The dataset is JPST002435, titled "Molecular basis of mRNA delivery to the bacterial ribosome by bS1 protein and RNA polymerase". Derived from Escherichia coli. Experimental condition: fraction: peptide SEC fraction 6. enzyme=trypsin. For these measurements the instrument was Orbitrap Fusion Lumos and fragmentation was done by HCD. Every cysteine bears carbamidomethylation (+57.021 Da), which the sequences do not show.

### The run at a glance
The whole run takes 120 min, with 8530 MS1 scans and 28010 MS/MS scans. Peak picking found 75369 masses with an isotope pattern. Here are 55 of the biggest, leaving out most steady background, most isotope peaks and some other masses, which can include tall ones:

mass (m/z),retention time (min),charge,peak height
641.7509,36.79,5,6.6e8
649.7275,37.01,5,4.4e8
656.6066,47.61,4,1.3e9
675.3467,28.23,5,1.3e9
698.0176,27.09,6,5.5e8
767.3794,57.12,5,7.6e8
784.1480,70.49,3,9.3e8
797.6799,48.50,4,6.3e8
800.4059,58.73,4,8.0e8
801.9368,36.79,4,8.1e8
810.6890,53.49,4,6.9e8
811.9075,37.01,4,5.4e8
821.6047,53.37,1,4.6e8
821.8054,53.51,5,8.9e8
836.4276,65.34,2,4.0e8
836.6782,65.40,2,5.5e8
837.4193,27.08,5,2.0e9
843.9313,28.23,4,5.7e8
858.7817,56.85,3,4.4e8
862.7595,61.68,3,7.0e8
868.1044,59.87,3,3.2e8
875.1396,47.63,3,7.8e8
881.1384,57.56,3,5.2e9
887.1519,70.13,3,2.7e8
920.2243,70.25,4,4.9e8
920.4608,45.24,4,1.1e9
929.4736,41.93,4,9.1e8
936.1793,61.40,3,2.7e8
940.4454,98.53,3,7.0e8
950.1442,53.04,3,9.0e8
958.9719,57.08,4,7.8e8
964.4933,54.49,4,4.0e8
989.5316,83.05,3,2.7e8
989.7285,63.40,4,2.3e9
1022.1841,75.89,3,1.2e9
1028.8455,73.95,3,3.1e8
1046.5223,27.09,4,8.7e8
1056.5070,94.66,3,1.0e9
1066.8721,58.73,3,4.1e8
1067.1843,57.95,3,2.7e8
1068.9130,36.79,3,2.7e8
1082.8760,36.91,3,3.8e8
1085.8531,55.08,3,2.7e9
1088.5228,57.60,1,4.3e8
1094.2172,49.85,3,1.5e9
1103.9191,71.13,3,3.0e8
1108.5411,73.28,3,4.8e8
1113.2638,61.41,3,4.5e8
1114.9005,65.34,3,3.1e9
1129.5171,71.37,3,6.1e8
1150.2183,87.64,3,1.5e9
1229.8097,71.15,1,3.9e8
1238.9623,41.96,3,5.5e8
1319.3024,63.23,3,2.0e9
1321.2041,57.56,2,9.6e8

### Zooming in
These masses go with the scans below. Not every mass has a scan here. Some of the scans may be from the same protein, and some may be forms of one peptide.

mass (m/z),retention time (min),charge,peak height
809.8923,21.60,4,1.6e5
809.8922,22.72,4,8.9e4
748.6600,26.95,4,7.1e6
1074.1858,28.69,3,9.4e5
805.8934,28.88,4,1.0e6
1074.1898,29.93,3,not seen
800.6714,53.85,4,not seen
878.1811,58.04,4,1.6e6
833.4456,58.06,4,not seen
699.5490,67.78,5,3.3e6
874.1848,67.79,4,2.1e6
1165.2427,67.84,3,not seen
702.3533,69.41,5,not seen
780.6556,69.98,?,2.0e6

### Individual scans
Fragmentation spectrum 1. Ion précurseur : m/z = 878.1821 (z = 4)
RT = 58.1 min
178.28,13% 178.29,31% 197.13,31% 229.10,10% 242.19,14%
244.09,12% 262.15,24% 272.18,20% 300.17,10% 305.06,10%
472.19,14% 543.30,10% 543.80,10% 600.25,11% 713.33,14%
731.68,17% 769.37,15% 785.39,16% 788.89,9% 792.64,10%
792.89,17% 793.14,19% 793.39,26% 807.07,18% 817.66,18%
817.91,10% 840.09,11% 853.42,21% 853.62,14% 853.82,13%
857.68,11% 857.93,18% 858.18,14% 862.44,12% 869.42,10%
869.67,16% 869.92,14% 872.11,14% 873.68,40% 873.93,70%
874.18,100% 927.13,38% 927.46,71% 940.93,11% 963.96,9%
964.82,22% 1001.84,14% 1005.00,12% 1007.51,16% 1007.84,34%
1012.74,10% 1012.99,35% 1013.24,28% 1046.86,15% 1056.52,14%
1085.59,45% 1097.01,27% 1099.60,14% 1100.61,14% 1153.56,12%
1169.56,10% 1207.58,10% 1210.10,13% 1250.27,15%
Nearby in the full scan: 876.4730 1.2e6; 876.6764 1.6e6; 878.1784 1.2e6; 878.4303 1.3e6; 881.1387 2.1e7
First choice: ENVM(+15.99)QLFNVLLGDNHGLDIDTLDKDVAHDSR [90%]
Source protein: Glycine dehydrogenase (decarboxylating) (gcvP, P33195)
What each peak is:
244.09 b2
262.15 y2
472.19 b4-H2O
600.25 b5-H2O
713.33 b6-H2O
731.68 y20+++
769.37 y21+++
792.64 y28++++
792.89 y28++++ iso1
793.14 y28++++ iso2
793.39 y28++++ iso3
807.07 y22+++
840.09 y23+++
873.68 prec-H2O++++
873.93 prec-NH3++++
874.18 prec-NH3++++ iso1
927.13 y25+++
927.46 y8
964.82 y26+++
1007.51 y27+++
1007.84 y27+++ iso1
1056.52 y28+++
1097.01 y20++
1153.56 y21++
1169.56 b21-NH3++
1210.10 y22++

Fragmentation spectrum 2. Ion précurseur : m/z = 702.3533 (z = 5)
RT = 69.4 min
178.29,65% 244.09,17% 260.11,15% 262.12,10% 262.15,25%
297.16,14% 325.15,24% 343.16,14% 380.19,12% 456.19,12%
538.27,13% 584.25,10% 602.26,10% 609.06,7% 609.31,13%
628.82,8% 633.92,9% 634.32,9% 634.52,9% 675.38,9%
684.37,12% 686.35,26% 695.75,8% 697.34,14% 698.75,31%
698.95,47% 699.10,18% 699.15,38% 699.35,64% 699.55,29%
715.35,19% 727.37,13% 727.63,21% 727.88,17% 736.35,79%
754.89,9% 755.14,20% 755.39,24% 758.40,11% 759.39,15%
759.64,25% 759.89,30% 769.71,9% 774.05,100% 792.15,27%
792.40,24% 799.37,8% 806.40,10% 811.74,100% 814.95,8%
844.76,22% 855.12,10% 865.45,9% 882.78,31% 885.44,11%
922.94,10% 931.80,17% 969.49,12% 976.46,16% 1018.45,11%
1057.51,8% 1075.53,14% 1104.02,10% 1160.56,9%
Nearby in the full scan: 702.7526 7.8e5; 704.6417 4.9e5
First choice: not identified

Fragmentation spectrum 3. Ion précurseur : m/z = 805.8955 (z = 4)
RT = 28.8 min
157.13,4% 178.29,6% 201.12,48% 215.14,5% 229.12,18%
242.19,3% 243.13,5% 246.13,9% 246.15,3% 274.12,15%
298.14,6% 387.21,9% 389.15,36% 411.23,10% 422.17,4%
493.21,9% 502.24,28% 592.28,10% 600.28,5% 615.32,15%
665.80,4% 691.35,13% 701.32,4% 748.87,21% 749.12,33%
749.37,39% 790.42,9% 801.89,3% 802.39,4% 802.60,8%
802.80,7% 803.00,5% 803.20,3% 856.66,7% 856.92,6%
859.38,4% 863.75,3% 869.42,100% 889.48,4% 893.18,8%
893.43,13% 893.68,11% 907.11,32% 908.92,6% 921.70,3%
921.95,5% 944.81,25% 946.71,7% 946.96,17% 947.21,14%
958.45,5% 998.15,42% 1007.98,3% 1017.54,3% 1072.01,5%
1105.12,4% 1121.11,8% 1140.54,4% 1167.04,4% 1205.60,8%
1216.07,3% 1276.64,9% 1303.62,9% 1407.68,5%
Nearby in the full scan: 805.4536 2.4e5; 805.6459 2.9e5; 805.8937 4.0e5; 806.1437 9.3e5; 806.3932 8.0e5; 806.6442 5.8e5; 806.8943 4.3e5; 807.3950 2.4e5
First choice: DICLIPASAHGTNPASAHMAGMQVVVVACDK [99%]
Source protein: Glycine dehydrogenase (decarboxylating) (gcvP, P33195)
What each peak is:
201.12 a2
229.12 b2
246.13 int(IC-CO)
274.12 int(IC)
387.21 int(ICL)
389.15 b3
422.17 y3
493.21 y4
502.24 b4
592.28 y5
615.32 b5
691.35 y6
748.87 y29++++
749.12 y29++++ iso1
749.37 y29++++ iso2
790.42 y7
869.42 y26+++
889.48 y8
907.11 y27+++
944.81 y28+++
998.15 y29+++
1017.54 y9
1072.01 y21++
1140.54 y22++
1205.60 y11
1216.07 b24++
1276.64 y12
1303.62 y26++
1407.68 y13

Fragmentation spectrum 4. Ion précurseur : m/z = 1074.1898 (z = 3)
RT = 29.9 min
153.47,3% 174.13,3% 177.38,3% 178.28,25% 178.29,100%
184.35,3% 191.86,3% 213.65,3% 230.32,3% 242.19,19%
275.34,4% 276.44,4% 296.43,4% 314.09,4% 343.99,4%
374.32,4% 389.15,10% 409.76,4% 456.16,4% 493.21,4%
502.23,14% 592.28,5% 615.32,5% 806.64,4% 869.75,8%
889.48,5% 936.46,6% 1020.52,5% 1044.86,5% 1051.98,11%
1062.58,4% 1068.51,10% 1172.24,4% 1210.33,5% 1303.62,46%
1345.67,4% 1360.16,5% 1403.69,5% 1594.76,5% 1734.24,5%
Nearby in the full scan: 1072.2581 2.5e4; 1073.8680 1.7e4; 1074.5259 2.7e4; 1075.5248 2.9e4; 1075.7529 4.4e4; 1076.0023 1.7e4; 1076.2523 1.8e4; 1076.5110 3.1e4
The same neutral mass as scan 3, in a different charge state. Recurring here: that scan's b3, b4, b5, y4, y5, y8 and y26++.
First choice: DICLIPASAHGTNPASAHMAGMQVVVVACDK [60%]; else none of these [40%]
Source protein: Glycine dehydrogenase (decarboxylating) (gcvP, P33195), if the peptide is right
What each peak is:
389.15 b3
493.21 y4
502.23 b4
592.28 y5
615.32 b5
889.48 y8
1068.51 prec-NH3+++
1303.62 y26++
1360.16 y27++

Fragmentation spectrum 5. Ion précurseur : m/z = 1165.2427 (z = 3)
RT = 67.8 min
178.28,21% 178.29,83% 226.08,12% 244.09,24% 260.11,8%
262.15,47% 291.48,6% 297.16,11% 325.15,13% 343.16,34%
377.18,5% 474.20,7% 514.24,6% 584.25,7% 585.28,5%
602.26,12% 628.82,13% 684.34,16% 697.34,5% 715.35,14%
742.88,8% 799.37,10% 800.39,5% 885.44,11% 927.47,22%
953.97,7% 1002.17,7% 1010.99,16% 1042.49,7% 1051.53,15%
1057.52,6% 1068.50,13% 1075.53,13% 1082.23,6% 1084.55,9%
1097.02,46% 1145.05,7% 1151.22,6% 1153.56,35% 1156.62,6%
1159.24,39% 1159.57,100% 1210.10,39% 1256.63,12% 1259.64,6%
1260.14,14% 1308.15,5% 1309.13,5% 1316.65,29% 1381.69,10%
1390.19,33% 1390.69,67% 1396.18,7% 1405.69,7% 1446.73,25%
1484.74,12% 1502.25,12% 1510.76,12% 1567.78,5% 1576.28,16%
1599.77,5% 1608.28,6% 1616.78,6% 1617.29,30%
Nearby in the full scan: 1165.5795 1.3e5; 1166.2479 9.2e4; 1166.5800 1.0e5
Against scan 1, the neutral mass is about 15.99 Da lighter. Shared peaks include that scan's b2, y2, y8, y20++, y21++ and y22++.
First choice: ENVMQLFNVLLGDNHGLDIDTLDKDVAHDSR [99%]
Source protein: Glycine dehydrogenase (decarboxylating) (gcvP, P33195)
What each peak is:
226.08 b2-H2O
244.09 b2
260.11 int(MQ)
262.15 y2
325.15 b3-H2O
343.16 b3
377.18 y3
474.20 b4
514.24 y4
584.25 b5-H2O
585.28 y5
602.26 b5
628.82 y11++
684.34 y6
697.34 b6-H2O
715.35 b6
742.88 y13++
799.37 y7
800.39 y14++
885.44 y16++
927.47 y8
953.97 y17++
1010.99 y18++
1042.49 y9
1057.52 b9-H2O
1068.50 y19++
1075.53 b9
1097.02 y20++
1145.05 y21-NH3++
1153.56 y21++
1159.24 prec-H2O+++
1159.57 prec-NH3+++
1210.10 y22++
1256.63 y11
1259.64 y23++
1260.14 y23++ iso1
1308.15 y24-NH3++
1316.65 y24++
1381.69 y25-NH3++
1390.19 y25++
1390.69 y25++ iso1
1405.69 b25++
1446.73 y26++
1484.74 y13
1502.25 y27-NH3++
1510.76 y27++
1567.78 y28-NH3++
1576.28 y28++
1599.77 y14
1608.28 b29-NH3++
1616.78 b29++
1617.29 y29-NH3++

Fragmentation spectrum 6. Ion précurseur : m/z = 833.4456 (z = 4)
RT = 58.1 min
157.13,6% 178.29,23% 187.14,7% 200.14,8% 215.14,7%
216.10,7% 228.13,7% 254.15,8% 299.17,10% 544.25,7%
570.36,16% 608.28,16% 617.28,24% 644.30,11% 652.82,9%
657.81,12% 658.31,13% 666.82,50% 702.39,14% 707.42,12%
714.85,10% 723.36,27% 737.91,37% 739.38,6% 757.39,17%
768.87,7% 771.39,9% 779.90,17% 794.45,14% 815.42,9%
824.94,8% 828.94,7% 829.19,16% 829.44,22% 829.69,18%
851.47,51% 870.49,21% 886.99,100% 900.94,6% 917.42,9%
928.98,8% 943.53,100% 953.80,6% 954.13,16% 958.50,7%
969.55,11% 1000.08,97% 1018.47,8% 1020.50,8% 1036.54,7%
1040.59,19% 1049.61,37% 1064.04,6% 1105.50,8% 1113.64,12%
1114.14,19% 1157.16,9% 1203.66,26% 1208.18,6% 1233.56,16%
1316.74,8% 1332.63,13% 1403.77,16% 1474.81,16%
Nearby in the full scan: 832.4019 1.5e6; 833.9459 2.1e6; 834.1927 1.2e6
First choice: EKANSNICTSQVLLANIASLYAVYHGPVGLK [98%]
Source protein: Glycine dehydrogenase (decarboxylating) (gcvP, P33195)
What each peak is:
200.14 int(KA)
216.10 int(SQ)
228.13 int(NI)
254.15 int(GPV)
299.17 int(LAN)
544.25 b10-H2O++
570.36 y6
608.28 b11-H2O++
617.28 b11++
644.30 b6
657.81 b12-H2O++
658.31 b12-NH3++
666.82 b12++
702.39 y13++
707.42 y7
714.85 b13-NH3++
723.36 b13++
737.91 y14++
739.38 b7-H2O
757.39 b7
771.39 b14-NH3++
779.90 b14++
794.45 y15++
815.42 b15++
828.94 prec-H2O++++
829.19 prec-NH3++++
829.44 prec-NH3++++ iso1
829.69 prec-NH3++++ iso2
851.47 y16++
870.49 y8
886.99 y17++
917.42 b8
928.98 b17++
943.53 y18++
969.55 y9
1000.08 y19++
1018.47 b9
1040.59 y10
1049.61 y20++
1105.50 b10
1113.64 y21++
1114.14 y21++ iso1
1157.16 y22++
1203.66 y11
1233.56 b11
1316.74 y12
1332.63 b12
1403.77 y13
1474.81 y14

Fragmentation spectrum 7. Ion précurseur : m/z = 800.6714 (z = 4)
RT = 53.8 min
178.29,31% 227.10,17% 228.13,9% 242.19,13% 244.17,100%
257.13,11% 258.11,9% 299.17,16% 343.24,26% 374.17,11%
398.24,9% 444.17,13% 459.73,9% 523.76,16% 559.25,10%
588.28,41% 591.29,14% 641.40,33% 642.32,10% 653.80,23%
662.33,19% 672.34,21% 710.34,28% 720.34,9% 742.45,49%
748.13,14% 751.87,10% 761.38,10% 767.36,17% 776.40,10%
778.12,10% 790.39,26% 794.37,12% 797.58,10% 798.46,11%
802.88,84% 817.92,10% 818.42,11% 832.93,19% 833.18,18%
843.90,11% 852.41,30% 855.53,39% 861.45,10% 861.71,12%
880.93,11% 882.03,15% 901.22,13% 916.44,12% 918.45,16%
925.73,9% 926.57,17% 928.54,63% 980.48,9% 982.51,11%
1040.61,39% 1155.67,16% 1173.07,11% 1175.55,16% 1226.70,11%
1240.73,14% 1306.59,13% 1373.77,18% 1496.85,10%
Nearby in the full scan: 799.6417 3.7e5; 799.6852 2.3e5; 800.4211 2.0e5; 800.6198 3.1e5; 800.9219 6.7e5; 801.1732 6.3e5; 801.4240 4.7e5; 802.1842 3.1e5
First choice: HIGPDAAQQQEMLNAVGAQSLNALTGQIVPK [99%]
Source protein: Glycine dehydrogenase (decarboxylating) (gcvP, P33195)
What each peak is:
228.13 int(LN)
244.17 y2
257.13 int(QQ)
258.11 int(QE)
299.17 int(LNA)
343.24 y3
374.17 int(EML)
398.24 int(LNAV)
459.73 b9++
523.76 b10++
588.28 b11++
591.29 b6
641.40 y6
653.80 b12++
662.33 b7
710.34 b13++
742.45 y7
767.36 b14++
790.39 b8
794.37 b15-NH3++
798.46 y16++
802.88 b15++
843.90 b16-NH3++
852.41 b16++
855.53 y8
880.93 b17++
916.44 b18++
918.45 b9
926.57 y9
980.48 b19++
1040.61 y10
1173.07 b23++
1175.55 b11
1240.73 y12
1306.59 b12
1496.85 y15

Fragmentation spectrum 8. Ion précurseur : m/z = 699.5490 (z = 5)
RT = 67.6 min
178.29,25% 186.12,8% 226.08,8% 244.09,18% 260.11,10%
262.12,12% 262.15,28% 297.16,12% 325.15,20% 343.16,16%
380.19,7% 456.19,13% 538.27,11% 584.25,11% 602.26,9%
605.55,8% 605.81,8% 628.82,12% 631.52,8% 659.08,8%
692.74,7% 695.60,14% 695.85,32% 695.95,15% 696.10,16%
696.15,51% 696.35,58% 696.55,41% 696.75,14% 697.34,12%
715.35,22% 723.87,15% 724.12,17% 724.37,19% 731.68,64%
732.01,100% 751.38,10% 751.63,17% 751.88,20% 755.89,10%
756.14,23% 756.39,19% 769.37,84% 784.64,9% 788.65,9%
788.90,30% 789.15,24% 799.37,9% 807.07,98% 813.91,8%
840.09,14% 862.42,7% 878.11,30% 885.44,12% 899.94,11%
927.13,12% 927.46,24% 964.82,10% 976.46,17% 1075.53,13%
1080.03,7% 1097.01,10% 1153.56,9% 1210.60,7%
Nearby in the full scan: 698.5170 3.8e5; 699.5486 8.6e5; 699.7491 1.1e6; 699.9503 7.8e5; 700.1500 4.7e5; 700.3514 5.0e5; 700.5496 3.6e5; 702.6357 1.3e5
Same neutral mass as scan 5, at another charge and at about the same time. Shared peaks include scan 5's b9, y2, y7, y8, y11++, y16++, y20++ and y21++.
First choice: ENVMQLFNVLLGDNHGLDIDTLDKDVAHDSR [90%]
Source protein: Glycine dehydrogenase (decarboxylating) (gcvP, P33195)
What each peak is:
226.08 b2-H2O
244.09 b2
260.11 int(MQ)
262.12 int(FN)
262.15 y2
325.15 b3-H2O
343.16 b3
456.19 b4-H2O
584.25 b5-H2O
602.26 b5
628.82 y11++
695.95 prec-H2O^5
696.15 prec-NH3^5
696.35 prec-NH3^5 iso1
696.55 prec-NH3^5 iso2
696.75 prec-NH3^5 iso3
697.34 b6-H2O
715.35 b6
731.68 y20+++
732.01 y20+++ iso1
769.37 y21+++
799.37 y7
807.07 y22+++
840.09 y23+++
862.42 b7
878.11 y24+++
885.44 y16++
927.13 y25+++
927.46 y8
964.82 y26+++
976.46 b8
1075.53 b9
1097.01 y20++
1153.56 y21++

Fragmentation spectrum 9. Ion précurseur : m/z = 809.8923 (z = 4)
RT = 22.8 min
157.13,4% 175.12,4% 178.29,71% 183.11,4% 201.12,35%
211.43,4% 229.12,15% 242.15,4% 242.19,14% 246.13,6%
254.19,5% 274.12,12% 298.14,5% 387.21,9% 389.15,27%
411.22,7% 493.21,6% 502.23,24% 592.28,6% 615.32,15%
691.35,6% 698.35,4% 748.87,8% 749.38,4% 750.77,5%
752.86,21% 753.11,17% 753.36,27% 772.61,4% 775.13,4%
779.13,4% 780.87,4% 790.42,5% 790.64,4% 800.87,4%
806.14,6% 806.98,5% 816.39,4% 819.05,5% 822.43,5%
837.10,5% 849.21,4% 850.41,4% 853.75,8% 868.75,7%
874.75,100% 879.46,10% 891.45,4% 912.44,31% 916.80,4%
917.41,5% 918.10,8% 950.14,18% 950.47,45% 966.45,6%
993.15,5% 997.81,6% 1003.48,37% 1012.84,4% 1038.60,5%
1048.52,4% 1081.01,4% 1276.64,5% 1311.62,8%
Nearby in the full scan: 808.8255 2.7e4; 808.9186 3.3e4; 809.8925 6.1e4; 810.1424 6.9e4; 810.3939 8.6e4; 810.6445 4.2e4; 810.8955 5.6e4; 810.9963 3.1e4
Compared with scan 3, the neutral mass is about 15.99 Da heavier. The peaks in common include that scan's b3, b4, b5, y4, y5, y6, y7 and y12. Moved by the same mass, divided by the ion's charge: that scan's y26++ to 1311.62, y26+++ to 874.75, y27+++ to 912.44, y28+++ to 950.14, y29+++ to 1003.48.
First choice: DICLIPASAHGTNPASAHM(+15.99)AGMQVVVVACDK [75%]; else DICLIPASAHGTNPASAHMAGM(+15.99)QVVVVACDK [10%]
Too few site-determining ions to place the modification firmly.
Source protein: Glycine dehydrogenase (decarboxylating) (gcvP, P33195)
What each peak is for the first candidate:
201.12 a2
229.12 b2
246.13 int(IC-CO)
274.12 int(IC)
387.21 int(ICL)
389.15 b3
493.21 y4
502.23 b4
592.28 y5
615.32 b5
691.35 y6
752.86 y29++++
753.11 y29++++ iso1
753.36 y29++++ iso2
780.87 y14++
790.42 y7
816.39 y15++
874.75 y26+++
912.44 y27+++
950.14 y28+++
950.47 y28+++ iso1
1003.48 y29+++
1276.64 y12
1311.62 y26++

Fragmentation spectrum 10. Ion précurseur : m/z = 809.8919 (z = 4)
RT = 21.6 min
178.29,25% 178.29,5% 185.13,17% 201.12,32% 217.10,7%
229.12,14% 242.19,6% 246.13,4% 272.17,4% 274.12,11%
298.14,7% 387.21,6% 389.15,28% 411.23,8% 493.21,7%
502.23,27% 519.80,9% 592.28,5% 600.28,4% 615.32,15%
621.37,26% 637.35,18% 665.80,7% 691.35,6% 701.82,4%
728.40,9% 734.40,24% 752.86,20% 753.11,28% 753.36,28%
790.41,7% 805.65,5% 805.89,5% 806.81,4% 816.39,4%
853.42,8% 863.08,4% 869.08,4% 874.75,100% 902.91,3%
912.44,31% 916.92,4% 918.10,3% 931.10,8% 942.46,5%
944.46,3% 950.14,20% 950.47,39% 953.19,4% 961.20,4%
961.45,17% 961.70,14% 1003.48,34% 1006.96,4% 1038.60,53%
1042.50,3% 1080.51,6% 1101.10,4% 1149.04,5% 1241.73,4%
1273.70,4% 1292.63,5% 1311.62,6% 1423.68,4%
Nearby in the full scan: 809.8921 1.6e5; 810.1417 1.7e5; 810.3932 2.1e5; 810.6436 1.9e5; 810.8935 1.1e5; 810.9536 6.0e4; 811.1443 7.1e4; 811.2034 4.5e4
Relative to scan 3, this peptide measures about 15.99 Da heavier. Shared peaks include scan 3's b2, b3, b4, b5, y4, y5, y6 and y7. Shifted by that mass, divided by the ion's charge: that scan's y12 to 1292.63, y13 to 1423.68, y26++ to 1311.62, y26+++ to 874.75, y27+++ to 912.44.
First choice: DICLIPASAHGTNPASAHMAGM(+15.99)QVVVVACDK [85%]; else none of these [15%]
Source protein: Glycine dehydrogenase (decarboxylating) (gcvP, P33195)
What each peak is:
201.12 a2
229.12 b2
246.13 int(IC-CO)
274.12 int(IC)
387.21 int(ICL)
389.15 b3
493.21 y4
502.23 b4
592.28 y5
615.32 b5
691.35 y6
752.86 y29++++
753.11 y29++++ iso1
753.36 y29++++ iso2
790.41 y7
816.39 y15++
874.75 y26+++
912.44 y27+++
950.14 y28+++
950.47 y28+++ iso1
1003.48 y29+++
1042.50 y20-H2O++
1292.63 y12
1311.62 y26++
1423.68 y13

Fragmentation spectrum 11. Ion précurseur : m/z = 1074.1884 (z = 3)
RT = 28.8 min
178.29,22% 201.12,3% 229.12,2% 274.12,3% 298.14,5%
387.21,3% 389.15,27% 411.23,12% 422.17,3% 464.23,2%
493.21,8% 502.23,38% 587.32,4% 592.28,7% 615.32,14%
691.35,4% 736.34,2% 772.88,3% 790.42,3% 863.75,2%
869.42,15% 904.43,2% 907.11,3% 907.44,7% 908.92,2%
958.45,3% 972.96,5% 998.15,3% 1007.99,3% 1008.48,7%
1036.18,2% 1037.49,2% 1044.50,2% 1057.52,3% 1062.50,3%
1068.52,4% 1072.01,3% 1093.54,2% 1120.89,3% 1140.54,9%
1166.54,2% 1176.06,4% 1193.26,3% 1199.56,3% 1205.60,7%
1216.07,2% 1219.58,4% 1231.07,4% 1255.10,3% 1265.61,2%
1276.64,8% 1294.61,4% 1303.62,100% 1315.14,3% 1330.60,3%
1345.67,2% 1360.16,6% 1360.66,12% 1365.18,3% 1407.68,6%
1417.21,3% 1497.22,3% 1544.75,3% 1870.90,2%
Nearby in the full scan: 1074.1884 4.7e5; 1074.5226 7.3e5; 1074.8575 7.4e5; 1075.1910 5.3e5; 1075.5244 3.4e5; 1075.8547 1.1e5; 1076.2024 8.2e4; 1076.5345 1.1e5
The same neutral mass as scan 3, in a different charge state and at about the same time. Shared peaks include that scan's y7, y11, y12, y13, y21++, y22++, y26++ and y29+++.
First choice: DICLIPASAHGTNPASAHMAGMQVVVVACDK [99%]
Source protein: Glycine dehydrogenase (decarboxylating) (gcvP, P33195)
What each peak is:
201.12 a2
229.12 b2
274.12 int(IC)
387.21 int(ICL)
389.15 b3
422.17 y3
464.23 int(PASAH)
493.21 y4
502.23 b4
587.32 a5
592.28 y5
615.32 b5
691.35 y6
772.88 y14++
790.42 y7
907.44 b18++
972.96 b19++
998.15 y29+++
1008.48 b20++
1068.52 prec-NH3+++
1072.01 y21++
1140.54 y22++
1166.54 b23++
1176.06 y23++
1205.60 y11
1216.07 b24++
1219.58 y24++
1255.10 y25++
1265.61 b25++
1276.64 y12
1294.61 y26-H2O++
1303.62 y26++
1315.14 b26++
1360.16 y27++
1360.66 y27++ iso1
1407.68 y13
1544.75 y14
1870.90 y18

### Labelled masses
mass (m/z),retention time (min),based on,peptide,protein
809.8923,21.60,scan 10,DICLIPASAHGTNPASAHMAGM(+15.99)QVVVVACDK,gcvP
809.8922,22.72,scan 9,DICLIPASAHGTNPASAHM(+15.99)AGMQVVVVACDK (site uncertain),gcvP
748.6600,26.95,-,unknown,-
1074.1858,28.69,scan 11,DICLIPASAHGTNPASAHMAGMQVVVVACDK,gcvP
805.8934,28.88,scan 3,DICLIPASAHGTNPASAHMAGMQVVVVACDK,gcvP
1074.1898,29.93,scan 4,DICLIPASAHGTNPASAHMAGMQVVVVACDK (uncertain),"gcvP, if the peptide is right"
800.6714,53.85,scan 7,HIGPDAAQQQEMLNAVGAQSLNALTGQIVPK,gcvP
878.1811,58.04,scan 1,ENVM(+15.99)QLFNVLLGDNHGLDIDTLDKDVAHDSR,gcvP
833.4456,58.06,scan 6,EKANSNICTSQVLLANIASLYAVYHGPVGLK,gcvP
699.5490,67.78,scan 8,ENVMQLFNVLLGDNHGLDIDTLDKDVAHDSR,gcvP
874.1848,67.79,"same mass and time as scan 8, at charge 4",ENVMQLFNVLLGDNHGLDIDTLDKDVAHDSR,gcvP
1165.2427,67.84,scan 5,ENVMQLFNVLLGDNHGLDIDTLDKDVAHDSR,gcvP
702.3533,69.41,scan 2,unknown,-
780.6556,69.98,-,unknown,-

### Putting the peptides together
- Scans 1, 3, 5, 6, 7, 8, 9, 10 and 11: 4 peptides of Glycine dehydrogenase (decarboxylating) (gcvP, P33195). These scans cover residues 18-48, 328-358, 431-461 and 596-626 of its 957 residues. Scan 4 may belong here too.